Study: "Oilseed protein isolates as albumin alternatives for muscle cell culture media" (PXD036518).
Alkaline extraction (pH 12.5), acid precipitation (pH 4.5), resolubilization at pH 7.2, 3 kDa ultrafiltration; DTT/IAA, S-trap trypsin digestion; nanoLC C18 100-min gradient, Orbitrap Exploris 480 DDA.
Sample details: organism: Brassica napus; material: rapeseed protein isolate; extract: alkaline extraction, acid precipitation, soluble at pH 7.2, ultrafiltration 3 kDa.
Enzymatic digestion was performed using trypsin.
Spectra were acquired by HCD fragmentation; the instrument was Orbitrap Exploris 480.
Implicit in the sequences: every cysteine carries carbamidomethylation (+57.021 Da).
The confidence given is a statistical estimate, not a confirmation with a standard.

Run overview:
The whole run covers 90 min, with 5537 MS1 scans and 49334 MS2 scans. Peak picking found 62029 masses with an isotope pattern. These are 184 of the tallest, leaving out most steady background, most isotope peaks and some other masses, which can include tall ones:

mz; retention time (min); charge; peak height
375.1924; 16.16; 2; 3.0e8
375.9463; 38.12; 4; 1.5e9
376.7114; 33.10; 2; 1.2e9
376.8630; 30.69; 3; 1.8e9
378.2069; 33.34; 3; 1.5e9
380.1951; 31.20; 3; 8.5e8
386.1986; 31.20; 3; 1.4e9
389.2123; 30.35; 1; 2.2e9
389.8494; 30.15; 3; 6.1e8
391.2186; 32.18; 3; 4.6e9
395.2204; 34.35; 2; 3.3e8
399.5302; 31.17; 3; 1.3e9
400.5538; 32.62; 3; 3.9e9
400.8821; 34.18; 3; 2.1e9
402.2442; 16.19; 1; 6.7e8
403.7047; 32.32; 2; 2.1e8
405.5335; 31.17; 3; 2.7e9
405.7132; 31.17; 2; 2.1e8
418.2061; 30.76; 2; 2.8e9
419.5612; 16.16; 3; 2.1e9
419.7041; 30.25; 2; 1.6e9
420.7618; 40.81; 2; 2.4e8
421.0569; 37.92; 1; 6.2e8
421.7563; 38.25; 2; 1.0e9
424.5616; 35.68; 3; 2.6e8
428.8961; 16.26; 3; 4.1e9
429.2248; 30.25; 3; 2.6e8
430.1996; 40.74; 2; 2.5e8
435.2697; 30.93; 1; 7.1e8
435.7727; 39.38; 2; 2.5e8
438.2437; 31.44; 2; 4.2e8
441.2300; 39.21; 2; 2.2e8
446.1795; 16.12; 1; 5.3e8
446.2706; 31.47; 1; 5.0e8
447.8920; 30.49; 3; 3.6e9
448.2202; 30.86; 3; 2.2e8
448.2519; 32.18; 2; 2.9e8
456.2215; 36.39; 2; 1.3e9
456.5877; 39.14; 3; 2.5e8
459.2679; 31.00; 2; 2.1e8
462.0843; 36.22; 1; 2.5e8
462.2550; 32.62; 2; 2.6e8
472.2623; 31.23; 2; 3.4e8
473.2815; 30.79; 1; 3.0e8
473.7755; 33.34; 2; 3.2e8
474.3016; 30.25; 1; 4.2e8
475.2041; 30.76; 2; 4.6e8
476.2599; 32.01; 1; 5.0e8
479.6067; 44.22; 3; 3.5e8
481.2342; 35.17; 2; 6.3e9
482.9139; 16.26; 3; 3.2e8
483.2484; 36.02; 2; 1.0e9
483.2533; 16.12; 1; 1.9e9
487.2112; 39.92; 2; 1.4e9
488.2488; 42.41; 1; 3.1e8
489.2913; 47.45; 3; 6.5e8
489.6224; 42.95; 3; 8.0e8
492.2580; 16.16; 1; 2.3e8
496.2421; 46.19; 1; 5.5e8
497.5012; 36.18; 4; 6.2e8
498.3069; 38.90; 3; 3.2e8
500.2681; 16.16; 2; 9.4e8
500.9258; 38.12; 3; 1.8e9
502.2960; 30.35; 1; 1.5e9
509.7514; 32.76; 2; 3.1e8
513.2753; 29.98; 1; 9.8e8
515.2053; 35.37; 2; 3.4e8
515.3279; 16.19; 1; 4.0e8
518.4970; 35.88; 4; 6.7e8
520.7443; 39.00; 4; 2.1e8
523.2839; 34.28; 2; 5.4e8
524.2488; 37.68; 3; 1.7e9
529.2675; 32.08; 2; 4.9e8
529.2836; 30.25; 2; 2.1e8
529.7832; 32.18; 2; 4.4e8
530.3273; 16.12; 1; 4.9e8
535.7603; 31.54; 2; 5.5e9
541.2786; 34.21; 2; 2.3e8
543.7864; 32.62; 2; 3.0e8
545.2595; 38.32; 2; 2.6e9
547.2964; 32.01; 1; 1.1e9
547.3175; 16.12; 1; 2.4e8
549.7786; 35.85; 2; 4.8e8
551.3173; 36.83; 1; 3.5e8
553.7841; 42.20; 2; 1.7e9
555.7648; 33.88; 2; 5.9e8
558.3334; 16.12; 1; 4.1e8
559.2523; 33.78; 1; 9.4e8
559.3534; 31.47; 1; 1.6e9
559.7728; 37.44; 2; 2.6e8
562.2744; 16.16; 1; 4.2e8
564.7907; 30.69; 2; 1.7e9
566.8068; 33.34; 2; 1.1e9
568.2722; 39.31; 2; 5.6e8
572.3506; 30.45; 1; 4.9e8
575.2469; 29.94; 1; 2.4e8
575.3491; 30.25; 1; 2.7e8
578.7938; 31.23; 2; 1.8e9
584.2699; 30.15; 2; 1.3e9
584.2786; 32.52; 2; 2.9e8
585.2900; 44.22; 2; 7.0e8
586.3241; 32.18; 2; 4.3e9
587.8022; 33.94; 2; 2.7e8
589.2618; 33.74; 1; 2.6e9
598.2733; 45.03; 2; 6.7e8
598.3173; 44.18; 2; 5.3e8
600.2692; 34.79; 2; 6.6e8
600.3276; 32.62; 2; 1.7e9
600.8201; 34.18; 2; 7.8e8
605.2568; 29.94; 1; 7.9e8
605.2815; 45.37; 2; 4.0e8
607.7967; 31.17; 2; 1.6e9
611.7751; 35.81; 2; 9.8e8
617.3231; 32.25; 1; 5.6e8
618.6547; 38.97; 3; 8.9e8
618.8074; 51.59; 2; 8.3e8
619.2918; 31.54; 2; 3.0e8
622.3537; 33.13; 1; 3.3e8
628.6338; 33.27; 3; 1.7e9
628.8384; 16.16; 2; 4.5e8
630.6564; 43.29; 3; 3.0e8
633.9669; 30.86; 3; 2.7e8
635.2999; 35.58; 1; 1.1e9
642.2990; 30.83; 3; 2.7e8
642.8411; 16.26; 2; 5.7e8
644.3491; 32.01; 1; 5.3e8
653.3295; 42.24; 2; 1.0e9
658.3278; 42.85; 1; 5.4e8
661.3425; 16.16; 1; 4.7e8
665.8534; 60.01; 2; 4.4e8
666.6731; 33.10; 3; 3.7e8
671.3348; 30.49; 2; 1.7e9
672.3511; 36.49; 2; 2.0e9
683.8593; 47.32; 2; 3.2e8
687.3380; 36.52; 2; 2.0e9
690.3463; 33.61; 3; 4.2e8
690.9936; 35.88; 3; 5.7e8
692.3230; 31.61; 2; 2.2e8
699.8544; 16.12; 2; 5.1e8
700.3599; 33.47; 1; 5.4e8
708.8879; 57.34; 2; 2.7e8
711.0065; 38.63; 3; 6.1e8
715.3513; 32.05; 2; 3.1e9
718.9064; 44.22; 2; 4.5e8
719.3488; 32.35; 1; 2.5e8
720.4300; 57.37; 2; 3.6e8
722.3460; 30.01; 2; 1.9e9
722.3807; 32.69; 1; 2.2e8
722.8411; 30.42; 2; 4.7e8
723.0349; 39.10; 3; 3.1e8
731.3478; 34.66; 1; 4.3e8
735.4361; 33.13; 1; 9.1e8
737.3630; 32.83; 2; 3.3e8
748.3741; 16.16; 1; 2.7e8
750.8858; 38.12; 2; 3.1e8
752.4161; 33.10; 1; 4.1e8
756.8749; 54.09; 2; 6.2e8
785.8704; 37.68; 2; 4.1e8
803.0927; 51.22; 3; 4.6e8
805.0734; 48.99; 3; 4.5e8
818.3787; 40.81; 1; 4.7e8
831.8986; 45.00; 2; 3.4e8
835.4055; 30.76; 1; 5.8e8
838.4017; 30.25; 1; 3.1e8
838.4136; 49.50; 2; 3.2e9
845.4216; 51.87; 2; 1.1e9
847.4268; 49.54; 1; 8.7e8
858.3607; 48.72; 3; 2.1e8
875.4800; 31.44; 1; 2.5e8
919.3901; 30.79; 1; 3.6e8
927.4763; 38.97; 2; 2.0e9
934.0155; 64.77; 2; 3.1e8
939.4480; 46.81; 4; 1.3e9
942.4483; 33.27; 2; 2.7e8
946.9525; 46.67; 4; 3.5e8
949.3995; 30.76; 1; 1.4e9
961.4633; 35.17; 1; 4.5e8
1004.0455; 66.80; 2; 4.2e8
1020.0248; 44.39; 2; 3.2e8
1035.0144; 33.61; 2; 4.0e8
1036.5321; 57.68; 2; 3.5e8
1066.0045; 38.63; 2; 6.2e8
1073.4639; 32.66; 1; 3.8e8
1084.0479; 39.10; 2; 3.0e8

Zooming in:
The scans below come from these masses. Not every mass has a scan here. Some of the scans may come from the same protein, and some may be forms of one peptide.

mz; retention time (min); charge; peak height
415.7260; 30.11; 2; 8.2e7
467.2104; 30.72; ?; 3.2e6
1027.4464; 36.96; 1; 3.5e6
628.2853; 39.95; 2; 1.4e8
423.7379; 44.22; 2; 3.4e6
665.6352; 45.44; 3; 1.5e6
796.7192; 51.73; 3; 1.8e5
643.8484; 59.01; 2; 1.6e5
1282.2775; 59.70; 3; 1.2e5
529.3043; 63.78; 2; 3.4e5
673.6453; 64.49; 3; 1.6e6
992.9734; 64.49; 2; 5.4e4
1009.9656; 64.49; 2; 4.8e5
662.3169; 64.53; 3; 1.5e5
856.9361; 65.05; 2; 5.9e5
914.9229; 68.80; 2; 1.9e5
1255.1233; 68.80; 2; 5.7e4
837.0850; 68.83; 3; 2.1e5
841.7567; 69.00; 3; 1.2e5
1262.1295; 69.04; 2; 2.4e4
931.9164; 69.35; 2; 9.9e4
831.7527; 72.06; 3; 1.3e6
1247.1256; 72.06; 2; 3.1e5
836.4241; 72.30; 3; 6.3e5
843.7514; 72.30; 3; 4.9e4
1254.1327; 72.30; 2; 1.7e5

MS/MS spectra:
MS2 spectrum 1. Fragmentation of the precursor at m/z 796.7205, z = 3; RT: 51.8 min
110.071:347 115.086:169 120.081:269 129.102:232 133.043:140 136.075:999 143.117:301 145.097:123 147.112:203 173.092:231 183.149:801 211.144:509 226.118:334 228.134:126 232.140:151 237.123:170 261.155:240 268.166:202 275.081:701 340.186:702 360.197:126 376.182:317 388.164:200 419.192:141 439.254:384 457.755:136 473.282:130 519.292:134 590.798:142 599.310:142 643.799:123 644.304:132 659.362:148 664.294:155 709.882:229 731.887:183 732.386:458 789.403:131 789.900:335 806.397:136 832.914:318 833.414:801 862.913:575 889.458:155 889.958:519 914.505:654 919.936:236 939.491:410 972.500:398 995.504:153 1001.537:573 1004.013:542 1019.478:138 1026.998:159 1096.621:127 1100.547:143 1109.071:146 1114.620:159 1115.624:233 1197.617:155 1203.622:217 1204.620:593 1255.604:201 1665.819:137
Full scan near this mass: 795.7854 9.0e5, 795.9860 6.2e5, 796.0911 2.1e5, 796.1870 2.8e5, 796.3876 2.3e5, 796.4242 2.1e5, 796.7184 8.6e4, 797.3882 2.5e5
Fragment matches: y(1) +K at 147.112; y(3) +GG at 261.155; y(4) +N[+0.9840] at 376.182; y(9) at 1019.478; y(11) +HV at 1255.604; y(16)^2 at 862.913; y(17)^2 +N at 919.936; y(19)^2 +TL at 1026.998; b(2) +AT at 173.092; y(1)-H2O at 129.102; y(7)-NH3^2 at 388.164; b(4)-H2O at 419.192; b(15)-H2O^2 at 789.900; a(2) at 145.097; imm H at 110.071; imm Y at 136.075
Peptide: ATYTLNPDGTVHVLNETWN[+0.9840]GGK
Certainty: high, 90%

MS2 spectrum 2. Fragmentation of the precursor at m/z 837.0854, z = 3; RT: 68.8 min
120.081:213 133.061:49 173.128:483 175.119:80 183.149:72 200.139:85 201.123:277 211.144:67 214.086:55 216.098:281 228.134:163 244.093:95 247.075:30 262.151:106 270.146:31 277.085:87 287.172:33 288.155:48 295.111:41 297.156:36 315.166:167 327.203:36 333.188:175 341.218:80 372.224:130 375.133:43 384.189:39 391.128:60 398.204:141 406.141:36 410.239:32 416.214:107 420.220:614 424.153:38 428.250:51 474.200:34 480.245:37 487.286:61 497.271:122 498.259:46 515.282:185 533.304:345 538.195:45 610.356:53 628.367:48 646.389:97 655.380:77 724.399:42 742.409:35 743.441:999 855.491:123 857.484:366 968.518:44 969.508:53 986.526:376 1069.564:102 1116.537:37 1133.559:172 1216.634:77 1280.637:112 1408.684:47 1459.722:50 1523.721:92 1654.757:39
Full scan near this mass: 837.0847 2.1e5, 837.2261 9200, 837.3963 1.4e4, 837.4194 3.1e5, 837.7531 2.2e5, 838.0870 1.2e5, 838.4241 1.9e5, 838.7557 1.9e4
Fragment matches: y(1) +R at 175.119; y(2) +S at 262.151; y(3) +A at 333.188; y(4) +S at 420.220; y(5) +L at 533.304; y(6) +L at 646.389; y(7) +P at 743.441; y(7)^2 at 372.224; y(8) +N at 857.484; y(10) +M[+15.9949]E at 1133.559; y(11) +F at 1280.637; y(12) +Q at 1408.684; y(14) +MD at 1654.757; b(2) +SI at 201.123; b(3) +S at 288.155; b(4) +Q at 416.214; b(5) +V at 515.282; b(6) +L at 628.367; b(7) +N at 742.409; b(8) +L at 855.491; b(9) +M at 986.526; b(13) at 1523.721; y(10)-CH4SO at 1069.564; y(10)-NH3 at 1116.537; y(11)-CH4SO at 1216.634; y(13)-CH4SO at 1459.722; b(3)-H2O at 270.146; b(4)-H2O at 398.204; b(5)-H2O at 497.271; b(5)-NH3 at 498.259; b(6)-H2O at 610.356; b(7)-H2O at 724.399; b(9)-H2O at 968.518; b(9)-NH3 at 969.508; a(2) at 173.128; a(5) at 487.286; PL-CO internal at 183.149; QV-CO internal at 200.139; PL internal at 211.144; SQ internal at 216.098; QV internal at 228.134; DQ internal at 244.093; MD internal at 247.075; M[+15.9949]E internal at 277.085; FM[+15.9949] internal at 295.111; SQV-H2O internal at 297.156; SQV internal at 315.166; VLN internal at 327.203; QVL internal at 341.218; MDQ internal at 375.133; M[+15.9949]EN internal at 391.128; FM[+15.9949]E-H2O internal at 406.141; FM[+15.9949]E internal at 424.153; ISQV internal at 428.250; NLMD internal at 474.200; DQFM[+15.9949] internal at 538.195; imm F at 120.081
Peptide: SISQVLNLMDQFM[+15.9949]ENPLLSASR
Certainty: very high, 99%

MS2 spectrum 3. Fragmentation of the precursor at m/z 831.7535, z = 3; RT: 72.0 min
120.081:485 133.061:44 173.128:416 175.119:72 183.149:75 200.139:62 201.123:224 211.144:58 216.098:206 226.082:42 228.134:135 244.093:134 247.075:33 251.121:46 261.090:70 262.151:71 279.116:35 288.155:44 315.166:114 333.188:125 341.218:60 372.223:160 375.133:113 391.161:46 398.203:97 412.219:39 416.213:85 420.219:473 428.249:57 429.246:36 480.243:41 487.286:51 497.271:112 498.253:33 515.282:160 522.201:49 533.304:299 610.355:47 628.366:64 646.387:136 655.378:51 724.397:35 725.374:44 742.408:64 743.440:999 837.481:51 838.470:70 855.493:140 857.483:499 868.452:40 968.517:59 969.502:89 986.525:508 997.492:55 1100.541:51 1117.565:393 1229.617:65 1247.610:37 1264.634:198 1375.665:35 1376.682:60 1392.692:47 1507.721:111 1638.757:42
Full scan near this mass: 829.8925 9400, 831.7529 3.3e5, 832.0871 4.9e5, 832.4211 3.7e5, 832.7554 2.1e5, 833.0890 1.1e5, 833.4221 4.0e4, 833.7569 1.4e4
Relative to scan 2, the neutral mass is about 16.00 Da lighter. Recurring here: scan 2's y(2), y(3), y(4), y(5), y(6), y(7), y(7)^2 and y(8). Moved by the same mass: that scan's b(13) to 1507.721, y(10) to 1117.565, y(11) to 1264.634, y(12) to 1392.692, y(14) to 1638.757.
Fragment matches: y(1) +R at 175.119; y(2) +S at 262.151; y(3) +A at 333.188; y(4) +S at 420.219; y(5) +L at 533.304; y(6) +L at 646.387; y(7) +P at 743.440; y(7)^2 at 372.223; y(8) +N at 857.483; y(8)^2 at 429.246; y(10) +ME at 1117.565; y(11) +F at 1264.634; y(12) +Q at 1392.692; y(14) +MD at 1638.757; b(2) +SI at 201.123; b(3) +S at 288.155; b(4) +Q at 416.213; b(5) +V at 515.282; b(6) +L at 628.366; b(7) +N at 742.408; b(8) +L at 855.493; b(9) +M at 986.525; b(11) +DQ at 1229.617; b(12) +F at 1376.682; b(13) +M at 1507.721; y(10)-NH3 at 1100.541; y(11)-NH3 at 1247.610; y(12)-NH3 at 1375.665; b(4)-H2O at 398.203; b(5)-H2O at 497.271; b(5)-NH3 at 498.253; b(6)-H2O at 610.355; b(7)-H2O at 724.397; b(8)-H2O at 837.481; b(8)-NH3 at 838.470; b(9)-H2O at 968.517; b(9)-NH3 at 969.502; a(2) at 173.128; a(5) at 487.286; PL-CO internal at 183.149; QV-CO internal at 200.139; PL internal at 211.144; SQ internal at 216.098; QV internal at 228.134; DQ internal at 244.093; MD internal at 247.075; FM-CO internal at 251.121; ME internal at 261.090; FM internal at 279.116; SQV internal at 315.166; QVL internal at 341.218; MDQ internal at 375.133; DQF internal at 391.161; ISQV internal at 428.249; MDQF internal at 522.201; imm F at 120.081
Peptide: SISQVLNLMDQFMENPLLSASR
Certainty: very high, 99%

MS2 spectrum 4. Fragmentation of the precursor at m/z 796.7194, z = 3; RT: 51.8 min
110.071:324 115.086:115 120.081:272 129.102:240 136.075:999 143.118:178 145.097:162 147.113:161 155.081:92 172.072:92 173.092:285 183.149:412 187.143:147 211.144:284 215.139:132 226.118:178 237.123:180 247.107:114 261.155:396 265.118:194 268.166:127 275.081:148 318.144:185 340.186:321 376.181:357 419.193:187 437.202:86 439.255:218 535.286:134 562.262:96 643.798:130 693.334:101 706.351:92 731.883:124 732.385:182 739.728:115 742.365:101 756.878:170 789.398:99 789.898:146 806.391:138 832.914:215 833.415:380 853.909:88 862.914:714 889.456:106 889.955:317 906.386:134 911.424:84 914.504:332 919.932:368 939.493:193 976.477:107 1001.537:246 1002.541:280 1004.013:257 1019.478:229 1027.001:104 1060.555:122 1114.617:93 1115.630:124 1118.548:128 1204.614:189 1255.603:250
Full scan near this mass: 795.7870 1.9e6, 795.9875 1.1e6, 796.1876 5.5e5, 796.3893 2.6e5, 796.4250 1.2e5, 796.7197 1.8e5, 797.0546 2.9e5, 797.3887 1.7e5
The same precursor as scan 1 and at about the same time. The peaks in common include scan 1's y(1), y(3), y(4), y(9), y(11), y(16)^2, y(17)^2 and y(19)^2.
Fragment matches: y(1) +K at 147.113; y(3) +GG at 261.155; y(4) +N[+0.9840] at 376.181; y(5) +W at 562.262; y(8) +NET at 906.386; y(9) +L at 1019.478; y(10) +V at 1118.548; y(11) +H at 1255.603; y(14)^2 +GTV at 756.878; y(16)^2 +PD at 862.914; y(17)^2 +N at 919.932; y(18)^2 +L at 976.477; y(19)^2 +T at 1027.001; b(2) +AT at 173.092; b(4) +YT at 437.202; y(1)-H2O at 129.102; y(16)-H2O^2 at 853.909; y(17)-NH3^2 at 911.424; b(2)-H2O at 155.081; b(3)-H2O at 318.144; b(4)-H2O at 419.193; b(15)-H2O^2 at 789.898; a(2) at 145.097; TL-CO internal at 187.143; TL internal at 215.139; TY-CO internal at 237.123; TY-H2O internal at 247.107; TY internal at 265.118; imm H at 110.071; imm Y at 136.075
Peptide: ATYTLNPDGTVHVLNETWN[+0.9840]GGK
Certainty: very high, 99%

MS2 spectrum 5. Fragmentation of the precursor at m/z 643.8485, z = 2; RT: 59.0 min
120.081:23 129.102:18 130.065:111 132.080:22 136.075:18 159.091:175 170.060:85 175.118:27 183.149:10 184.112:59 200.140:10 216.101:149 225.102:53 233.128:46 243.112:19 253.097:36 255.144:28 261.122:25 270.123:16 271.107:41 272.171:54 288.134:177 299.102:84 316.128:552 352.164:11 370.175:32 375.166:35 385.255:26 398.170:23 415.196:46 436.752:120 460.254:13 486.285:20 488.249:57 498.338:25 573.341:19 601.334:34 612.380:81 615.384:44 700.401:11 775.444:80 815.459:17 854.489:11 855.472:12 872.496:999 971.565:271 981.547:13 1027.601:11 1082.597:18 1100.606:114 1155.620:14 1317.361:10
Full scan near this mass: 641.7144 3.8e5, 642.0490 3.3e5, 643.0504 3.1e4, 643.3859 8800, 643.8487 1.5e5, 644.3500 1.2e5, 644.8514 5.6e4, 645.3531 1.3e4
Fragment matches: y(1) +R at 175.118; y(2) +P at 272.171; y(3) +L at 385.255; y(4) +L at 498.338; y(5) +N at 612.380; y(6) +Y at 775.444; y(7) +P at 872.496; y(7)^2 at 436.752; y(8) +V at 971.565; y(8)^2 at 486.285; y(9) +E at 1100.606; b(2) +WE at 316.128; b(3) +V at 415.196; y(2)-NH3 at 255.144; y(7)-NH3 at 855.472; y(9)-H2O at 1082.597; a(2) at 288.134; PY-CO internal at 233.128; PY internal at 261.122; PYN internal at 375.166; PYNL internal at 488.249; PYNLL internal at 601.334; imm Y at 136.075; imm W at 159.091
Peptide: WEVPYNLLPR
Certainty: very high, 99%

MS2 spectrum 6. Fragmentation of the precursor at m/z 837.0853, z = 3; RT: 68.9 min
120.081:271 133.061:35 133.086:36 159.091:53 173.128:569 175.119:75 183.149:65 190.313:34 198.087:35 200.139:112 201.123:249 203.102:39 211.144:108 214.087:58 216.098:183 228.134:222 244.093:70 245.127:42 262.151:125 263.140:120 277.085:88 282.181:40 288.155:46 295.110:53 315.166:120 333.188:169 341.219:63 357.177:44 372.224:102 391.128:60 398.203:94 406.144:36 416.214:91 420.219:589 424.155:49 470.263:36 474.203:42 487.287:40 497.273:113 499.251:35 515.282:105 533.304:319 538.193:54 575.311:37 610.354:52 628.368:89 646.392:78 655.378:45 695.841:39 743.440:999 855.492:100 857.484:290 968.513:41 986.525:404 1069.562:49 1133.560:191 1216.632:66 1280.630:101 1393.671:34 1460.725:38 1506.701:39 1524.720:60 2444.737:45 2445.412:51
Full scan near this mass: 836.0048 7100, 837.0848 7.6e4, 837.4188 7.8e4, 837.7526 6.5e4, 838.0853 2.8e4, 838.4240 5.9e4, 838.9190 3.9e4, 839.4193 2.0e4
Same precursor as scan 2 and at about the same time. Recurring here: scan 2's y(4), y(5), y(6), y(7), y(7)^2, y(8), y(10) and y(11).
Fragment matches: y(1) +R at 175.119; y(2) +S at 262.151; y(3) +A at 333.188; y(4) +S at 420.219; y(5) +L at 533.304; y(6) +L at 646.392; y(7) +P at 743.440; y(7)^2 at 372.224; y(8) +N at 857.484; y(10) +M[+15.9949]E at 1133.560; y(11) +F at 1280.630; b(2) +SI at 201.123; b(3) +S at 288.155; b(4) +Q at 416.214; b(5) +V at 515.282; b(6) +L at 628.368; b(8) +NL at 855.492; b(9) +M at 986.525; y(2)-NH3 at 245.127; y(10)-CH4SO at 1069.562; y(11)-CH4SO at 1216.632; y(12)-H2O^2 at 695.841; b(4)-H2O at 398.203; b(5)-H2O at 497.273; b(6)-H2O at 610.354; b(13)-NH3 at 1506.701; a(2) at 173.128; a(5) at 487.287; PL-CO internal at 183.149; SQ-H2O internal at 198.087; QV-CO internal at 200.139; PL internal at 211.144; SQ internal at 216.098; QV internal at 228.134; DQ internal at 244.093; M[+15.9949]E internal at 277.085; FM[+15.9949] internal at 295.110; SQV internal at 315.166; QVL internal at 341.219; M[+15.9949]EN internal at 391.128; FM[+15.9949]E-H2O internal at 406.144; FM[+15.9949]E internal at 424.155; NLMD internal at 474.203; DQFM[+15.9949] internal at 538.193; imm F at 120.081
Peptide: SISQVLNLMDQFM[+15.9949]ENPLLSASR
Certainty: very high, 99%

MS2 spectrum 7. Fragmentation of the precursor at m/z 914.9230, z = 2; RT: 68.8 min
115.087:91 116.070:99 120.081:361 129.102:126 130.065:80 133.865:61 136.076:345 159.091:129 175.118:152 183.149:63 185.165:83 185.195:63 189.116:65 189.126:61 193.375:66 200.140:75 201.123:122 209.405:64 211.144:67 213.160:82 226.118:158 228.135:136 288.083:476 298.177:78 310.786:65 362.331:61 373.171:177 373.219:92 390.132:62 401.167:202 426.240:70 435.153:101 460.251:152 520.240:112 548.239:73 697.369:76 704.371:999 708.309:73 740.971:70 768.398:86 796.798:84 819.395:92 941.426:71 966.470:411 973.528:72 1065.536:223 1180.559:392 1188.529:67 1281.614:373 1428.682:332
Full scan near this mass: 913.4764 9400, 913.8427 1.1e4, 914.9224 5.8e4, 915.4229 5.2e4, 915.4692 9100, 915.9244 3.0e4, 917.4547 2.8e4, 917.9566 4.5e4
Fragment matches: y(1) +R at 175.118; y(3) +PT at 373.219; y(4) +S at 460.251; y(6) +PF at 704.371; y(7) +D at 819.395; y(8) +F at 966.470; y(9) +V at 1065.536; y(10) +D at 1180.559; y(11) +T at 1281.614; y(12) +F at 1428.682; b(3) +GDD at 288.083; b(4) +I at 401.167; b(5) +F at 548.239; a(4) at 373.171; a(5) at 520.240; imm F at 120.081
Peptide: GDDIFTDVFDPFSPTR
Certainty: very high, 99%

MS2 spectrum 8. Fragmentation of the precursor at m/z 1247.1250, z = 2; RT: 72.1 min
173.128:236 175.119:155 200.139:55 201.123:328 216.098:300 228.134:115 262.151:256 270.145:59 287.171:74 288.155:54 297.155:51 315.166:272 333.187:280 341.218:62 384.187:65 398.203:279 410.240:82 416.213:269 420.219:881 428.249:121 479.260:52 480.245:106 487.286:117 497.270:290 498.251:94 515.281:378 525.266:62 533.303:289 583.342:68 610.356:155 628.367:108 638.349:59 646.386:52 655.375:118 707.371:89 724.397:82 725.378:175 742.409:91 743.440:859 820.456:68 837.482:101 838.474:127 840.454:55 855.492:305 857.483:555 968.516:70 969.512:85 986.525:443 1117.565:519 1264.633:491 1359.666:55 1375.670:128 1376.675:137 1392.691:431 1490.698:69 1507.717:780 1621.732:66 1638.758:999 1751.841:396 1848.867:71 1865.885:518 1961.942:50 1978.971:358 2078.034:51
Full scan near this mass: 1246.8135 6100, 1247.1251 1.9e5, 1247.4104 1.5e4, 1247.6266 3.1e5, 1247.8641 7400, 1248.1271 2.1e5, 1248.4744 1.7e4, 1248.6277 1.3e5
Same neutral mass as scan 3, in a different charge state and at about the same time. Shared peaks include scan 3's y(5), y(6), y(7), y(8), y(10), y(11), y(12) and y(14).
Fragment matches: y(1) +R at 175.119; y(2) +S at 262.151; y(3) +A at 333.187; y(4) +S at 420.219; y(5) +L at 533.303; y(6) +L at 646.386; y(7) +P at 743.440; y(8) +N at 857.483; y(10) +ME at 1117.565; y(11) +F at 1264.633; y(12) +Q at 1392.691; y(14) +MD at 1638.758; y(15) +L at 1751.841; y(16) +N at 1865.885; y(17) +L at 1978.971; y(18) +V at 2078.034; b(2) +SI at 201.123; b(3) +S at 288.155; b(4) +Q at 416.213; b(5) +V at 515.281; b(6) +L at 628.367; b(7) +N at 742.409; b(8) +L at 855.492; b(9) +M at 986.525; b(12) +DQF at 1376.675; b(13) +M at 1507.717; y(8)-NH3 at 840.454; y(12)-NH3 at 1375.670; y(14)-NH3 at 1621.732; y(16)-NH3 at 1848.867; y(17)-NH3 at 1961.942; b(3)-H2O at 270.145; b(4)-H2O at 398.203; b(5)-H2O at 497.270; b(5)-NH3 at 498.251; b(6)-H2O at 610.356; b(7)-H2O at 724.397; b(7)-NH3 at 725.378; b(8)-H2O at 837.482; b(9)-H2O at 968.516; b(9)-NH3 at 969.512; b(12)-NH3 at 1359.666; b(13)-NH3 at 1490.698; a(2) at 173.128; a(5) at 487.286; QV-CO internal at 200.139; SQ internal at 216.098; QV internal at 228.134; SQV-H2O internal at 297.155; SQV internal at 315.166; QVL internal at 341.218; ISQV internal at 428.249
Peptide: SISQVLNLMDQFMENPLLSASR
Certainty: very high, 99%

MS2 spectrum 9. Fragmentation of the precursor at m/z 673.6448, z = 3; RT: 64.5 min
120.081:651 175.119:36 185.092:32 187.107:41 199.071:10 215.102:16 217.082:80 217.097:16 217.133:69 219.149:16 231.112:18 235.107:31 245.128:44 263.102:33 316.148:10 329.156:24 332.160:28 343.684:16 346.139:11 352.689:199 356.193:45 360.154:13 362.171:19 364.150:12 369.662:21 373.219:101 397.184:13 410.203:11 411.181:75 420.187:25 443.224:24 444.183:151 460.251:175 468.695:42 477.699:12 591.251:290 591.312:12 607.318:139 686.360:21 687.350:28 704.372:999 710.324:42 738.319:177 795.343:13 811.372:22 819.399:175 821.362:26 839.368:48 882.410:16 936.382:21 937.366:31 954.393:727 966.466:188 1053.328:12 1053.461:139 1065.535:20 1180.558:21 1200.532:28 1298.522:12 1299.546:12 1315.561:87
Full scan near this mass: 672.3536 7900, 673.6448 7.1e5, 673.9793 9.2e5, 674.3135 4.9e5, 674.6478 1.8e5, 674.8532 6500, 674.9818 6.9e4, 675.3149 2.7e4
Fragment matches: y(1) +R at 175.119; y(3) +PT at 373.219; y(4) +S at 460.251; y(5) +F at 607.318; y(6) +P at 704.372; y(6)^2 at 352.689; y(7) +D at 819.399; y(7)^2 at 410.203; y(8) +F at 966.466; y(9) +V at 1065.535; y(10) +D at 1180.558; b(3) +RGD at 329.156; b(4) +D at 444.183; b(5) +F at 591.251; b(6) +F at 738.319; b(6)^2 at 369.662; b(7) +T at 839.368; b(7)^2 at 420.187; b(8) +D at 954.393; b(8)^2 at 477.699; b(9) +V at 1053.461; b(10) +F at 1200.532; b(11) +D at 1315.561; y(3)-NH3 at 356.193; y(4)-NH3 at 443.224; y(6)-H2O at 686.360; y(6)-NH3 at 687.350; y(6)-H2O^2 at 343.684; b(7)-H2O at 821.362; b(7)-H2O^2 at 411.181; b(8)-H2O at 936.382; b(8)-NH3 at 937.366; b(8)-H2O^2 at 468.695; b(11)-NH3 at 1298.522; a(6) at 710.324; a(7) at 811.372; SP internal at 185.092; DV-CO internal at 187.107; TD-H2O internal at 199.071; DV internal at 215.102; TD internal at 217.082; FS-H2O internal at 217.097; PF-CO internal at 217.133; FS internal at 235.107; PF internal at 245.128; DF internal at 263.102; TDV internal at 316.148; PFS internal at 332.160; FTD-H2O internal at 346.139; FDP internal at 360.154; DVF internal at 362.171; FTD internal at 364.150; imm F at 120.081
Peptide: RGDDFFTDVFDPFSPTR
Certainty: very high, 99%

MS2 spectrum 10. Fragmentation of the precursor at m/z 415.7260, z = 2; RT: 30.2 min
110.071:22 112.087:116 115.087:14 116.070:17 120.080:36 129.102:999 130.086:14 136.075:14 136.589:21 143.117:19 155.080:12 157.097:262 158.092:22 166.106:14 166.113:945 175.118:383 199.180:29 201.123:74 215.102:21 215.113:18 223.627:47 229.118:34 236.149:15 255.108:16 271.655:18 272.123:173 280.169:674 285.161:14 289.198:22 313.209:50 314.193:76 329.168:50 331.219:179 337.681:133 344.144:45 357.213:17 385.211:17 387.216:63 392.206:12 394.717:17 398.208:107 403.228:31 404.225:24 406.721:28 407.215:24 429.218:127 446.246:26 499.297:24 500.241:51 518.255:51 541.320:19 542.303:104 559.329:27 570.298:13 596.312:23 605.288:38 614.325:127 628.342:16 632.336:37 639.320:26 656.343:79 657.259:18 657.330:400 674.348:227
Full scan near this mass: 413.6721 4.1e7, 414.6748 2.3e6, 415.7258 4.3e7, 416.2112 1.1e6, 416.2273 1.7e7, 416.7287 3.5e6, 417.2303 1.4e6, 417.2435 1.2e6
Fragment matches: y(1) +R at 175.118; y(2) +R at 331.219; y(3) +D at 446.246; y(4) +I at 559.329; y(4)^2 at 280.169; y(5)^2 +D at 337.681; y(6)^2 +V at 387.216; b(2) +GV at 157.097; b(3) +D at 272.123; b(4) +I at 385.211; y(1)-NH3 at 158.092; y(2)-H2O at 313.209; y(2)-NH3 at 314.193; y(3)-NH3 at 429.218; y(4)-H2O at 541.320; y(4)-NH3 at 542.303; y(4)-NH3^2 at 271.655; y(5)-NH3 at 657.330; y(5)-NH3^2 at 329.168; a(2) at 129.102; a(4) at 357.213; precursor-H2O^2 at 406.721; precursor-NH3^2 at 407.215; DI-CO internal at 201.123; VD internal at 215.102; DI internal at 229.118; DID internal at 344.144; imm R-NH3 at 112.087
Peptide: GVDIDRR
Certainty: very high, 99%

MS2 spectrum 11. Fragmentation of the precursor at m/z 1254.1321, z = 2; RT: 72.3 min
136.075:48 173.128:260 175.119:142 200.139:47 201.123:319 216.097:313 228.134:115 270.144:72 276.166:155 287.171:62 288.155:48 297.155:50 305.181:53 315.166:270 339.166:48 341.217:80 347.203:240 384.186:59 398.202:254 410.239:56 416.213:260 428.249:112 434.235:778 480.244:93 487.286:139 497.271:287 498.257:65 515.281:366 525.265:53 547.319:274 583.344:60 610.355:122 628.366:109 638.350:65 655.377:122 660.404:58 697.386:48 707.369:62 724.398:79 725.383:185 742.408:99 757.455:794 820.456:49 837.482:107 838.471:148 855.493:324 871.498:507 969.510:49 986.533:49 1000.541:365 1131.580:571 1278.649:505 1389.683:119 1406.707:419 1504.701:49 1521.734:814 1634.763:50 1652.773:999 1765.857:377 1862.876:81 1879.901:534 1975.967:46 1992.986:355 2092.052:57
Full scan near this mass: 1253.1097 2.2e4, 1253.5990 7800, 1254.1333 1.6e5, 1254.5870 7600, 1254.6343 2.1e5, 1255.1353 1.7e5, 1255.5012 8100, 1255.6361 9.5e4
Fragment matches: y(1) +R at 175.119; y(2) +T at 276.166; y(3) +A at 347.203; y(4) +S at 434.235; y(5) +L at 547.319; y(6) +L at 660.404; y(7) +P at 757.455; y(8) +N at 871.498; y(9) +E at 1000.541; y(10) +M at 1131.580; y(11) +F at 1278.649; y(12) +Q at 1406.707; y(13) +D at 1521.734; y(14) +M at 1652.773; y(15) +L at 1765.857; y(16) +N at 1879.901; y(17) +L at 1992.986; y(18) +V at 2092.052; b(2) +SI at 201.123; b(3) +S at 288.155; b(4) +Q at 416.213; b(5) +V at 515.281; b(6) +L at 628.366; b(7) +N at 742.408; b(8) +L at 855.493; b(9) +M at 986.533; y(12)-NH3 at 1389.683; y(13)-NH3 at 1504.701; y(14)-H2O at 1634.763; y(16)-NH3 at 1862.876; y(17)-NH3 at 1975.967; b(3)-H2O at 270.144; b(4)-H2O at 398.202; b(5)-H2O at 497.271; b(5)-NH3 at 498.257; b(6)-H2O at 610.355; b(7)-H2O at 724.398; b(7)-NH3 at 725.383; b(8)-H2O at 837.482; b(8)-NH3 at 838.471; b(9)-NH3 at 969.510; a(2) at 173.128; a(5) at 487.286; QV-CO internal at 200.139; SQ internal at 216.097; QV internal at 228.134; SQV-H2O internal at 297.155; SQV internal at 315.166; QVL internal at 341.217; ISQV internal at 428.249; PLLSAT internal at 583.344
Peptide: SISQVLNLMDQFMENPLLSATR
Certainty: very high, 99%

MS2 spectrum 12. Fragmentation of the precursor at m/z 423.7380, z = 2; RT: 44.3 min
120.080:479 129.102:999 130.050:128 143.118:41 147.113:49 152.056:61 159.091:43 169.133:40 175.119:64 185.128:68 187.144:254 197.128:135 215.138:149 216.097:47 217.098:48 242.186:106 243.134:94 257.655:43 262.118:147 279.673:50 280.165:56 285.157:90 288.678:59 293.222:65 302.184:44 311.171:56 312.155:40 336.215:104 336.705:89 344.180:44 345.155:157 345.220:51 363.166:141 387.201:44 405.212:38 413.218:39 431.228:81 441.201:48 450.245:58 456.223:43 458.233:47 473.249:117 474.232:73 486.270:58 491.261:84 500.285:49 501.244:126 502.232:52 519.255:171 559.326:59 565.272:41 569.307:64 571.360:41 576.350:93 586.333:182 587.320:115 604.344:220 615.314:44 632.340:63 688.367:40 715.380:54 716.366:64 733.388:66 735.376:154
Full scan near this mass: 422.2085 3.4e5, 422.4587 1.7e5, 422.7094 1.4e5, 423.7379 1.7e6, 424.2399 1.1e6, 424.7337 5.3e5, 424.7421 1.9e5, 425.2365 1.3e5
Fragment matches: y(1) +R at 175.119; y(5) at 604.344; b(2) +EI at 243.134; b(3) +T at 344.180; y(4)-NH3 at 486.270; y(5)-H2O at 586.333; y(5)-NH3 at 587.320; b(4)-NH3 at 441.201; a(2) at 215.138
Peptide: EITNLTR
Certainty: low, 45%
Other candidates: IESRVDK - very low, 20%
More than one sequence is compatible with the scan.

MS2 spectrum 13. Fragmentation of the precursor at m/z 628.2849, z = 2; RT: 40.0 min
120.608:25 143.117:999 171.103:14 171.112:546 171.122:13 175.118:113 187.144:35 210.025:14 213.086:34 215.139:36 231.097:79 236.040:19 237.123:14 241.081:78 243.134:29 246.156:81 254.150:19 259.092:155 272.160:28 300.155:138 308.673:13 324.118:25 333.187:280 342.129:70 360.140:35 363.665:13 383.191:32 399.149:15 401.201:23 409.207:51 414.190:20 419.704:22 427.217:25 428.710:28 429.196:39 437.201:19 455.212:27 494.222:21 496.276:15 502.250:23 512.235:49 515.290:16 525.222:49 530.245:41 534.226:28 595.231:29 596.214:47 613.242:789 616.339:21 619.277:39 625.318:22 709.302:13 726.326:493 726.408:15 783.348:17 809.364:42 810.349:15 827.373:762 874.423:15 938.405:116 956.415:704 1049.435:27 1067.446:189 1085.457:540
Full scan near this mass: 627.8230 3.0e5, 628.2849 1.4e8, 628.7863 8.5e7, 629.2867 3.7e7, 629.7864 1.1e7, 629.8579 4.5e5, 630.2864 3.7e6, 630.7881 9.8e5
Fragment matches: y(1) +R at 175.118; y(6) at 827.373; y(6)^2 at 414.190; y(7) +E at 956.415; y(8) +E at 1085.457; b(2) +AV at 171.112; b(3) +E at 300.155; b(4) +E at 429.196; y(6)-H2O at 809.364; y(6)-NH3 at 810.349; y(7)-H2O at 938.405; y(8)-H2O at 1067.446; y(8)-H2O^2 at 534.226; a(2) at 143.117; a(3) at 272.160; a(4) at 401.201; precursor-H2O^2 at 619.277; ET-H2O internal at 213.086; ET internal at 231.097; EE-H2O internal at 241.081; EE internal at 259.092
Peptide: AVEEYETMQR
Certainty: low, 60%

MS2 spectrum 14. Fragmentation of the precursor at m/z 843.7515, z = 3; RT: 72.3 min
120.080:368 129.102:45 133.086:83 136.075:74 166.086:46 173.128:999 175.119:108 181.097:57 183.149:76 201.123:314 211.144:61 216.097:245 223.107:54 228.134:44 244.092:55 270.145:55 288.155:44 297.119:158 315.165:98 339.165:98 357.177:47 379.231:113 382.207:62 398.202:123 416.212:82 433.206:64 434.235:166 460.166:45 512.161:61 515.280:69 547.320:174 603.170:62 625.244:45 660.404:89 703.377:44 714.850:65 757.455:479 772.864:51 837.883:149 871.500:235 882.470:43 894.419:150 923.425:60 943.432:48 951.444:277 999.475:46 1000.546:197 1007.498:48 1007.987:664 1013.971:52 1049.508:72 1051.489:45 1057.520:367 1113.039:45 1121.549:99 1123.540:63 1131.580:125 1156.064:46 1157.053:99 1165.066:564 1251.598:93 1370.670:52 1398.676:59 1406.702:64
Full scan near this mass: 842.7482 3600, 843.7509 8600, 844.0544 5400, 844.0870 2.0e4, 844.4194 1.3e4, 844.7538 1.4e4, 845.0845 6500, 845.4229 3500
Compared with scan 11, this peptide measures about 21.98 Da heavier. Recurring here: that scan's y(4), y(5), y(6), y(7), y(8), y(9), y(10) and y(12).
Fragment matches: y(1) +R at 175.119; y(4) +SAT at 434.235; y(5) +L at 547.320; y(6) +L at 660.404; y(7) +P at 757.455; y(7)^2 at 379.231; y(8) +N at 871.500; y(9) +E at 1000.546; y(10) +M at 1131.580; y(12) +QF at 1406.702; y(14)^2 +MD[+21.9819] at 837.883; y(15)^2 +L at 894.419; y(16)^2 +N at 951.444; y(17)^2 +L at 1007.987; y(18)^2 +V at 1057.520; y(19)^2 +Q at 1121.549; y(20)^2 +S at 1165.066; b(2) +SI at 201.123; b(3) +S at 288.155; b(4) +Q at 416.212; b(5) +V at 515.280; b(10) at 1123.540; b(11) +Q at 1251.598; b(12) +F at 1398.676; y(17)-NH3^2 at 999.475; y(19)-NH3^2 at 1113.039; y(20)-H2O^2 at 1156.064; b(3)-H2O at 270.145; b(4)-H2O at 398.202; a(2) at 173.128; a(12) at 1370.670; PL-CO internal at 183.149; PL internal at 211.144; SQ internal at 216.097; QV internal at 228.134; EN internal at 244.092; SQV internal at 315.165; imm F at 120.080
Peptide: SISQVLNLMDQFMENPLLSATR with a sodium ion in place of a proton (+21.982 Da) (unlocalised)
Certainty: high, 90%

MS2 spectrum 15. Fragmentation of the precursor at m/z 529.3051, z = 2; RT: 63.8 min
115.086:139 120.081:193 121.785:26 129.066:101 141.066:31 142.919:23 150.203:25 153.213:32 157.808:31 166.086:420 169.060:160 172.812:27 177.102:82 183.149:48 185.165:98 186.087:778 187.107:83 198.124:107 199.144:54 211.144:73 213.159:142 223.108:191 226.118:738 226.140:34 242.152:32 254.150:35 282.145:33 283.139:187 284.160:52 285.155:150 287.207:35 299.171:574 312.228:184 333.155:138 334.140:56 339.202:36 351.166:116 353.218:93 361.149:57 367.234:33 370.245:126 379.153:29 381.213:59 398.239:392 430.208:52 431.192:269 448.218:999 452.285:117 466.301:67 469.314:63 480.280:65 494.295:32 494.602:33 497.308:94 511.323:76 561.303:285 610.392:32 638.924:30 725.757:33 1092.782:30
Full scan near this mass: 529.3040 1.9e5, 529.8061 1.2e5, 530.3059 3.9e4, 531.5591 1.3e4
Fragment matches: none made
Peptide: none found

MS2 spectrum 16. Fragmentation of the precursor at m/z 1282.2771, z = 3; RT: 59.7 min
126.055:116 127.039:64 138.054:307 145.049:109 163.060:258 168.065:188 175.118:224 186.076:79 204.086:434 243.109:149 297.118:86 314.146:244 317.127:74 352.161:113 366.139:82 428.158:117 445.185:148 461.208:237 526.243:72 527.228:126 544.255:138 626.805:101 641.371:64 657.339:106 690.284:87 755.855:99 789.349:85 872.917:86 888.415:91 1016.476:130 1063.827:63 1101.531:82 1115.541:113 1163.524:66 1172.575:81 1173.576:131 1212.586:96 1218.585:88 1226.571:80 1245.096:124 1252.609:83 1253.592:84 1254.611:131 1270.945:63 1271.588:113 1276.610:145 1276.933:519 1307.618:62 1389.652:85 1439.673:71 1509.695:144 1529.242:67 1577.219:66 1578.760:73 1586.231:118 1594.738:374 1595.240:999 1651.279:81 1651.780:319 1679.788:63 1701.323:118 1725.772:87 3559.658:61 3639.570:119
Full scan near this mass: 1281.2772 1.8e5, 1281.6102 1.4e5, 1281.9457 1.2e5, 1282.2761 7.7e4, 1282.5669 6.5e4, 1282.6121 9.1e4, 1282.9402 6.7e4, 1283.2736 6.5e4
Fragment matches: y(1) +R at 175.118; y(4) +NGD at 461.208; y(6) +ND at 690.284; y(7) +V at 789.349; y(8) +V at 888.415; y(9) +Q at 1016.476; y(10) +V at 1115.541; y(11) +H at 1252.609; y(11)^2 at 626.805; y(14) +GEA at 1509.695; b(2) +QN at 243.109; b(3) +A at 314.146; b(4) +M at 445.185; b(5) +V at 544.255; b(6) +L at 657.339; b(11) at 1253.592; y(29)-NH3^2 at 1586.231; b(3)-NH3 at 297.118; b(4)-NH3 at 428.158; b(5)-H2O at 526.243; b(5)-NH3 at 527.228; precursor-NH3^3 at 1276.610; NAM internal at 317.127
Peptide: QNAMVLPQWNANANAVLYVTHGEAHVQVVNDNGDR
Certainty: low, 40%

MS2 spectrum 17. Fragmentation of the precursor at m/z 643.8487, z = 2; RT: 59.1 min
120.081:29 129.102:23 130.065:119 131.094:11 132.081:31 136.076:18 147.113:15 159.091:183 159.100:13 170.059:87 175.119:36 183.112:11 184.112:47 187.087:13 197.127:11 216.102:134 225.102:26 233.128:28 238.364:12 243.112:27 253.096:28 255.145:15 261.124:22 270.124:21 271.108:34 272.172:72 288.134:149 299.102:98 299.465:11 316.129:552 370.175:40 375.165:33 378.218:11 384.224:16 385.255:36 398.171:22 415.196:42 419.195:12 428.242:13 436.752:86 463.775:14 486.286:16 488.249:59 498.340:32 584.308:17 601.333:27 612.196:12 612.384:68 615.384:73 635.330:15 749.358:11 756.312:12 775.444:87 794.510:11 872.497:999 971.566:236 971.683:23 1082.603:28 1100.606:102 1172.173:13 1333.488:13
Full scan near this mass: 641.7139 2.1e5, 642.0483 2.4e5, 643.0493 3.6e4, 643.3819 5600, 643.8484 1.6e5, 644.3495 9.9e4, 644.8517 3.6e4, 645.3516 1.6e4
The same precursor as scan 5 and at about the same time. Shared peaks include that scan's y(4), y(5), y(6), y(7), y(7)^2, y(8), y(8)^2 and y(9).
Fragment matches: y(1) +R at 175.119; y(2) +P at 272.172; y(3) +L at 385.255; y(4) +L at 498.340; y(5) +N at 612.384; y(6) +Y at 775.444; y(7) +P at 872.497; y(7)^2 at 436.752; y(8) +V at 971.566; y(8)^2 at 486.286; y(9) +E at 1100.606; b(2) +WE at 316.129; b(3) +V at 415.196; y(2)-NH3 at 255.145; y(7)-NH3^2 at 428.242; y(9)-H2O at 1082.603; a(2) at 288.134; precursor-NH3^2 at 635.330; VP internal at 197.127; PY-CO internal at 233.128; PY internal at 261.124; PYN internal at 375.165; PYNL internal at 488.249; PYNLL internal at 601.333; imm Y at 136.076; imm W at 159.091
Peptide: WEVPYNLLPR
Certainty: very high, 99%

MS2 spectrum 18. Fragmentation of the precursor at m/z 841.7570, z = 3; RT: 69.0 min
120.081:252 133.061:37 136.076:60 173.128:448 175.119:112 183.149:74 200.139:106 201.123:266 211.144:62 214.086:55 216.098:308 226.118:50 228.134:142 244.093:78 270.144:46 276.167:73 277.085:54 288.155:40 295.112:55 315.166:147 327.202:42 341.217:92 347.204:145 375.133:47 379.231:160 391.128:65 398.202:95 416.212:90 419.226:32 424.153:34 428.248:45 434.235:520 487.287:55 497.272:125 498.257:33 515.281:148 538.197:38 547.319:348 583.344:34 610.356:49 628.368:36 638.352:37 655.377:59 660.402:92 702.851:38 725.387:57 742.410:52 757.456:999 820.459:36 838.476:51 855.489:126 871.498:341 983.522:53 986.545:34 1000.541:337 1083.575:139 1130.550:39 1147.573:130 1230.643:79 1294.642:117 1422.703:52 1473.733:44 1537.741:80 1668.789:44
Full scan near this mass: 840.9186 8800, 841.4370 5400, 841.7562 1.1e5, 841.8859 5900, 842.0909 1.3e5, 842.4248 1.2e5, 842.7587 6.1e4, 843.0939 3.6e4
Relative to scan 11, this peptide measures about 16.00 Da heavier. Recurring here: that scan's y(2), y(3), y(4), y(5), y(6), y(7), y(8) and y(9). Shifted by that mass: that scan's y(10) to 1147.573, y(11) to 1294.642, y(12) to 1422.703, y(13) to 1537.741.
Fragment matches: y(1) +R at 175.119; y(2) +T at 276.167; y(3) +A at 347.204; y(4) +S at 434.235; y(5) +L at 547.319; y(6) +L at 660.402; y(7) +P at 757.456; y(7)^2 at 379.231; y(8) +N at 871.498; y(9) +E at 1000.541; y(10) +M[+15.9949] at 1147.573; y(11) +F at 1294.642; y(12) +Q at 1422.703; y(13) +D at 1537.741; b(2) +SI at 201.123; b(3) +S at 288.155; b(4) +Q at 416.212; b(5) +V at 515.281; b(6) +L at 628.368; b(7) +N at 742.410; b(8) +L at 855.489; y(9)-NH3 at 983.522; y(10)-CH4SO at 1083.575; y(10)-NH3 at 1130.550; y(11)-CH4SO at 1230.643; y(12)-H2O^2 at 702.851; y(13)-CH4SO at 1473.733; b(3)-H2O at 270.144; b(4)-H2O at 398.202; b(5)-H2O at 497.272; b(5)-NH3 at 498.257; b(6)-H2O at 610.356; b(7)-NH3 at 725.387; a(2) at 173.128; a(5) at 487.287; PL-CO internal at 183.149; QV-CO internal at 200.139; PL internal at 211.144; SQ internal at 216.098; QV internal at 228.134; DQ internal at 244.093; M[+15.9949]E internal at 277.085; FM[+15.9949] internal at 295.112; SQV internal at 315.166; VLN internal at 327.202; QVL internal at 341.217; MDQ internal at 375.133; M[+15.9949]EN internal at 391.128; FM[+15.9949]E internal at 424.153; ISQV internal at 428.248; DQFM[+15.9949] internal at 538.197; PLLSAT internal at 583.344; imm F at 120.081
Peptide: SISQVLNLMDQFM[+15.9949]ENPLLSATR
Certainty: very high, 99%

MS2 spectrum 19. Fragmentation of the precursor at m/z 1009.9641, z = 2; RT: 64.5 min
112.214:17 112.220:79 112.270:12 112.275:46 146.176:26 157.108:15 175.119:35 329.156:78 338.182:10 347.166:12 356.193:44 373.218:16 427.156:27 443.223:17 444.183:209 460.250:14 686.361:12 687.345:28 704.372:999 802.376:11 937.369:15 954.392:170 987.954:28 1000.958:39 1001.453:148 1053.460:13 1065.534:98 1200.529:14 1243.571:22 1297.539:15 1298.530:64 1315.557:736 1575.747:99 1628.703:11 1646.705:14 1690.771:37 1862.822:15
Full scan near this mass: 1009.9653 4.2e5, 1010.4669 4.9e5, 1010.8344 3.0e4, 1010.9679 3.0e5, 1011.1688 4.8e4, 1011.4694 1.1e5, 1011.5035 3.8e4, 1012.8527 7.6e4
The same neutral mass as scan 9, at another charge and at about the same time. Recurring here: that scan's b(9), b(10), b(11), y(1), y(3), y(4), y(6) and y(9).
Fragment matches: y(1) +R at 175.119; y(3) +PT at 373.218; y(4) +S at 460.250; y(6) +PF at 704.372; y(9) +VFD at 1065.534; y(13) at 1575.747; y(14) +D at 1690.771; y(16) +GD at 1862.822; b(3) +RGD at 329.156; b(4) +D at 444.183; b(8) at 954.392; b(9) +V at 1053.460; b(10) +F at 1200.529; b(11) +D at 1315.557; b(14) +PFS at 1646.705; y(1)-H2O at 157.108; y(3)-NH3 at 356.193; y(4)-NH3 at 443.223; y(6)-H2O at 686.361; y(6)-NH3 at 687.345; y(7)-NH3 at 802.376; b(4)-NH3 at 427.156; b(8)-NH3 at 937.369; b(11)-H2O at 1297.539; b(11)-NH3 at 1298.530; b(14)-H2O at 1628.703; precursor-H2O^2 at 1000.958; precursor-NH3^2 at 1001.453
Peptide: RGDDFFTDVFDPFSPTR
Certainty: very high, 99%

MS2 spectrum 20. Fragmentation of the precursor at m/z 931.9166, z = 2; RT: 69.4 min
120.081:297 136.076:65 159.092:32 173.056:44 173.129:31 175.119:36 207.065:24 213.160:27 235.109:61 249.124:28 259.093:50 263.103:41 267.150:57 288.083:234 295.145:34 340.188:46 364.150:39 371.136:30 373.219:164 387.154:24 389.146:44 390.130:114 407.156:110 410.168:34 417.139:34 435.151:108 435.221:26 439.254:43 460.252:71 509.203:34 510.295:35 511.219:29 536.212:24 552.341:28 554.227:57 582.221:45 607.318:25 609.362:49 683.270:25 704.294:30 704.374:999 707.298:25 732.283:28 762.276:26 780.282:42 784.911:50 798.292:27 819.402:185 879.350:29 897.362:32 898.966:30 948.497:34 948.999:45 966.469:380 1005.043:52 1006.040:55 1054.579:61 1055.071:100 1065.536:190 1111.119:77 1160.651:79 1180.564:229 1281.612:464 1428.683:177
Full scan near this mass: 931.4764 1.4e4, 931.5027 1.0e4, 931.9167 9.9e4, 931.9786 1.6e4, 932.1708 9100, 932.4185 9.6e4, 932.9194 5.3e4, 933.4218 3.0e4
Compared with scan 9, this peptide measures about 156.09 Da lighter. The peaks in common include that scan's y(3), y(4), y(5), y(6), y(7), y(8), y(9) and y(10). Shifted by that mass: scan 9's b(4) to 288.083 (b(3) here), b(5) to 435.151 (b(4) here), b(6) to 582.221 (b(5) here), b(7) to 683.270 (b(6) here), b(8) to 798.292 (b(7) here).
Fragment matches: y(1) +R at 175.119; y(3) +PT at 373.219; y(4) +S at 460.252; y(5) +F at 607.318; y(6) +P at 704.374; y(7) +D at 819.402; y(8) +F at 966.469; y(9) +V at 1065.536; y(10) +D at 1180.564; y(11) +T at 1281.612; y(12) +F at 1428.683; b(2) +GD at 173.056; b(3) +D at 288.083; b(4) +F at 435.151; b(5) +F at 582.221; b(6) +T at 683.270; b(7) +D at 798.292; b(8) +V at 897.362; b(4)-H2O at 417.139; b(7)-H2O at 780.282; b(8)-H2O at 879.350; a(4) at 407.156; a(5) at 554.227; FS internal at 235.109; FT internal at 249.124; DF internal at 263.103; FF-CO internal at 267.150; FF internal at 295.145; FTD internal at 364.150; DFFT internal at 511.219; imm F at 120.081
Peptide: GDDFFTDVFDPFSPTR
Certainty: very high, 99%

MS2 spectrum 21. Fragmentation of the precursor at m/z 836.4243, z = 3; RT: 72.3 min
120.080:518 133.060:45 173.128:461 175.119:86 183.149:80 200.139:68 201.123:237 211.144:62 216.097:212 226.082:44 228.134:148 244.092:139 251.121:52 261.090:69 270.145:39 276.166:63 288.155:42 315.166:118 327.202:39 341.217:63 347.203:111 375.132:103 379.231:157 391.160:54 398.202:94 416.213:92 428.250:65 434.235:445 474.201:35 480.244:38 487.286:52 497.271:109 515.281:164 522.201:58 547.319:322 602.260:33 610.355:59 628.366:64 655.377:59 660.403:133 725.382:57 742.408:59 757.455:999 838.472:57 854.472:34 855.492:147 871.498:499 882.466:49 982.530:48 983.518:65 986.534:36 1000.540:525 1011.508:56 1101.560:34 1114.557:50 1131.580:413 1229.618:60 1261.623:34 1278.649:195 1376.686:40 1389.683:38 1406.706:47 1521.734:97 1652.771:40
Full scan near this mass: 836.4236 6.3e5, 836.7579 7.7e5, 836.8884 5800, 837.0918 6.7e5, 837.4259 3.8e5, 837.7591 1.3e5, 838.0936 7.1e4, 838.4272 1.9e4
Same neutral mass as scan 11, at another charge and at about the same time. Recurring here: that scan's y(7), y(8), y(9), y(10), y(11), y(12), y(13) and y(14).
Fragment matches: y(1) +R at 175.119; y(2) +T at 276.166; y(3) +A at 347.203; y(4) +S at 434.235; y(5) +L at 547.319; y(6) +L at 660.403; y(7) +P at 757.455; y(7)^2 at 379.231; y(8) +N at 871.498; y(9) +E at 1000.540; y(10) +M at 1131.580; y(11) +F at 1278.649; y(12) +Q at 1406.706; y(13) +D at 1521.734; y(14) +M at 1652.771; b(2) +SI at 201.123; b(3) +S at 288.155; b(4) +Q at 416.213; b(5) +V at 515.281; b(6) +L at 628.366; b(7) +N at 742.408; b(8) +L at 855.492; b(9) +M at 986.534; b(10) +D at 1101.560; b(11) +Q at 1229.618; b(12) +F at 1376.686; y(8)-NH3 at 854.472; y(9)-H2O at 982.530; y(9)-NH3 at 983.518; y(10)-NH3 at 1114.557; y(11)-NH3 at 1261.623; y(12)-NH3 at 1389.683; b(3)-H2O at 270.145; b(4)-H2O at 398.202; b(5)-H2O at 497.271; b(6)-H2O at 610.355; b(7)-NH3 at 725.382; b(8)-NH3 at 838.472; a(2) at 173.128; a(5) at 487.286; PL-CO internal at 183.149; QV-CO internal at 200.139; PL internal at 211.144; SQ internal at 216.097; QV internal at 228.134; DQ internal at 244.092; ME internal at 261.090; SQV internal at 315.166; VLN internal at 327.202; QVL internal at 341.217; MDQ internal at 375.132; DQF internal at 391.160; ISQV internal at 428.250; NLMD internal at 474.201; MDQF internal at 522.201; imm F at 120.080
Peptide: SISQVLNLMDQFMENPLLSATR
Certainty: very high, 99%

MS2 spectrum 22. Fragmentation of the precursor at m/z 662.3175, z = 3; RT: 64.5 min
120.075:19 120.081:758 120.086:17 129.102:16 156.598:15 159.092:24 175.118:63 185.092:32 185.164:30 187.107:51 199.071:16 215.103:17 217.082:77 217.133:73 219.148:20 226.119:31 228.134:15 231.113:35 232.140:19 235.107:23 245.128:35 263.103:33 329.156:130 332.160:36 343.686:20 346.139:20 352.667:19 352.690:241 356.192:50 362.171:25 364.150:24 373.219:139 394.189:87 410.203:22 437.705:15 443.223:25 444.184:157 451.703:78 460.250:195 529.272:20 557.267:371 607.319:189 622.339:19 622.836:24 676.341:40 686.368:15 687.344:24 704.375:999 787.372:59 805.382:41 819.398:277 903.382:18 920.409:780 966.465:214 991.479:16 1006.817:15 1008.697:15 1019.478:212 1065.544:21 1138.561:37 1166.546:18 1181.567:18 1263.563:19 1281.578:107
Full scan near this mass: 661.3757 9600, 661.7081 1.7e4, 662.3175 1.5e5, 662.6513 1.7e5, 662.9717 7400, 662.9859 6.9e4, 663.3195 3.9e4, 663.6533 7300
Compared with scan 7, this peptide measures about 156.10 Da heavier. Recurring here: scan 7's y(1), y(3), y(4), y(6), y(7), y(8) and y(9). Moved by the same mass: scan 7's b(3) to 444.184 (b(4) here), b(4) to 557.267 (b(5) here).
Fragment matches: y(1) +R at 175.118; y(3) +PT at 373.219; y(4) +S at 460.250; y(5) +F at 607.319; y(6) +P at 704.375; y(6)^2 at 352.690; y(7) +D at 819.398; y(7)^2 at 410.203; y(8) +F at 966.465; y(9) +V at 1065.544; b(3) +RGD at 329.156; b(4) +D at 444.184; b(5) +I at 557.267; b(6)^2 +F at 352.667; b(7) +T at 805.382; b(8) +D at 920.409; b(9) +V at 1019.478; b(10) +F at 1166.546; b(11) +D at 1281.578; y(3)-NH3 at 356.192; y(4)-NH3 at 443.223; y(6)-NH3 at 687.344; y(6)-H2O^2 at 343.686; b(7)-H2O at 787.372; b(7)-H2O^2 at 394.189; b(8)-NH3 at 903.382; b(8)-H2O^2 at 451.703; b(11)-H2O at 1263.563; a(5) at 529.272; a(9) at 991.479; SP internal at 185.092; DV-CO internal at 187.107; TD-H2O internal at 199.071; DV internal at 215.103; TD internal at 217.082; PF-CO internal at 217.133; FS internal at 235.107; PF internal at 245.128; FD internal at 263.103; PFS internal at 332.160; FTD-H2O internal at 346.139; DVF internal at 362.171; FTD internal at 364.150; imm F at 120.081
Peptide: RGDDIFTDVFDPFSPTR
Certainty: very high, 99%

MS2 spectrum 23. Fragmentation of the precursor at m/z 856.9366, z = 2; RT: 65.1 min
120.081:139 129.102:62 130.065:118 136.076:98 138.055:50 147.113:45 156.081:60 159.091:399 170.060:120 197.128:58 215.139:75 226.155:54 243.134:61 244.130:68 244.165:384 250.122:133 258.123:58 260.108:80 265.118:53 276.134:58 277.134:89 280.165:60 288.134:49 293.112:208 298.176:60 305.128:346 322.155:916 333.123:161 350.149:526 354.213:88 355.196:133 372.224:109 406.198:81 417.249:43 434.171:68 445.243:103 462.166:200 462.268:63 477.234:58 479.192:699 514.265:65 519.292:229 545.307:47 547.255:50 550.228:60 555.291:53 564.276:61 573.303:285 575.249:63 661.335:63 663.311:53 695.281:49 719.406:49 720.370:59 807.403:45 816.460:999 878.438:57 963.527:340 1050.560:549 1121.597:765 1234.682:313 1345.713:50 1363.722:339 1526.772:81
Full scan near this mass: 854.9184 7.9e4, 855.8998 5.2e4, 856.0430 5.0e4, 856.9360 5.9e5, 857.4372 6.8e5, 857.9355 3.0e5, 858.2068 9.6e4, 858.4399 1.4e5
Fragment matches: y(1) +K at 147.113; y(2) +P at 244.165; y(3) +Q at 372.224; y(4) +F at 519.292; y(6) +SI at 719.406; y(7) +P at 816.460; y(8) +F at 963.527; y(9) +S at 1050.560; y(10) +A at 1121.597; y(11) +I at 1234.682; y(12) +E at 1363.722; b(2) +WY at 350.149; b(3) +E at 479.192; b(5) +IA at 663.311; y(1)-H2O at 129.102; y(2)-H2O at 226.155; y(3)-H2O at 354.213; y(3)-NH3 at 355.196; y(12)-H2O at 1345.713; a(2) at 322.155; EI-CO internal at 215.139; EI internal at 243.134; YE-CO internal at 265.118; FQ internal at 276.134; PSI-H2O internal at 280.165; YE internal at 293.112; PSI internal at 298.176; YEI internal at 406.198; FPSI internal at 445.243; YEIA internal at 477.234; PSIFQ internal at 573.303; imm F at 120.081; imm Y at 136.076; imm W at 159.091
Peptide: WYEIASFPSIFQPK
Certainty: very high, 99%

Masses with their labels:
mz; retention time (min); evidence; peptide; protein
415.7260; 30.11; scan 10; GVDIDRR; hypothetical protein (A0A816RB81)
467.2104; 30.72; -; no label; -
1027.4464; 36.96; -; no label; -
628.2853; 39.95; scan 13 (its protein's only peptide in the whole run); AVEEYETMQR (uncertain); hypothetical protein (A0A078H473), if the peptide is right (rests on one peptide)
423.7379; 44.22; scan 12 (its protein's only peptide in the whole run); EITNLTR (only a guess); Receptor-like protein kinase HSL1 (A0A1U8LU97), if the peptide is right (rests on one peptide)
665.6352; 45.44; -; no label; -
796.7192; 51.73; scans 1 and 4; ATYTLNPDGTVHVLNETWN[+0.9840]GGK; hypothetical protein (A0A816WQS1)
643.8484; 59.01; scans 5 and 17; WEVPYNLLPR; alpha-D-xyloside xylohydrolase (A0A816WUZ8)
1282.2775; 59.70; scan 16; QNAMVLPQWNANANAVLYVTHGEAHVQVVNDNGDR (only a guess); -
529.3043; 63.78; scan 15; no label; -
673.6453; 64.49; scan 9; RGDDFFTDVFDPFSPTR; a variant or close relative of hypothetical protein (A0A816RB81)
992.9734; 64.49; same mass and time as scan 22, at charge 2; RGDDIFTDVFDPFSPTR; hypothetical protein (A0A816RB81)
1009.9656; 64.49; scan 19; RGDDFFTDVFDPFSPTR; a variant or close relative of hypothetical protein (A0A816RB81)
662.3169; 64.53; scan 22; RGDDIFTDVFDPFSPTR; hypothetical protein (A0A816RB81)
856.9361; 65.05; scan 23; WYEIASFPSIFQPK; hypothetical protein (A0A816WQS1)
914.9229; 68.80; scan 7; GDDIFTDVFDPFSPTR; hypothetical protein (A0A816RB81)
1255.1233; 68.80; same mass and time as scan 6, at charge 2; SISQVLNLMDQFM[+15.9949]ENPLLSASR; hypothetical protein (A0A816RB81)
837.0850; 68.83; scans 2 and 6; SISQVLNLMDQFM[+15.9949]ENPLLSASR; hypothetical protein (A0A816RB81)
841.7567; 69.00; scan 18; SISQVLNLMDQFM[+15.9949]ENPLLSATR; a variant or close relative of hypothetical protein (A0A816RB81)
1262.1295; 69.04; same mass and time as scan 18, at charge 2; SISQVLNLMDQFM[+15.9949]ENPLLSATR; a variant or close relative of hypothetical protein (A0A816RB81)
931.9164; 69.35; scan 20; GDDFFTDVFDPFSPTR; a variant or close relative of hypothetical protein (A0A816RB81)
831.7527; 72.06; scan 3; SISQVLNLMDQFMENPLLSASR; hypothetical protein (A0A816RB81)
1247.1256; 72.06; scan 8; SISQVLNLMDQFMENPLLSASR; hypothetical protein (A0A816RB81)
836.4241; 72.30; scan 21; SISQVLNLMDQFMENPLLSATR; a variant or close relative of hypothetical protein (A0A816RB81)
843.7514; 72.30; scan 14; SISQVLNLMDQFMENPLLSATR and a sodium ion in place of a proton (+21.982 Da), position not fixed by the fragments; a variant or close relative of hypothetical protein (A0A816RB81)
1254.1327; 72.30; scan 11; SISQVLNLMDQFMENPLLSATR; a variant or close relative of hypothetical protein (A0A816RB81)

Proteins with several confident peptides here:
- Scans 1, 4 and 23: 2 peptides of hypothetical protein (DARMORV10_A02P07990.1, A0A816WQS1). These scans cover residues 91-104 and 111-132 of its 255 residues.
- Scans 2, 3, 6, 7, 8, 9, 10, 11, 14, 18, 19, 20, 21 and 22: 7 peptides of hypothetical protein (DARMORV10_C01P20640.1, A0A816RB81) or of its close relatives.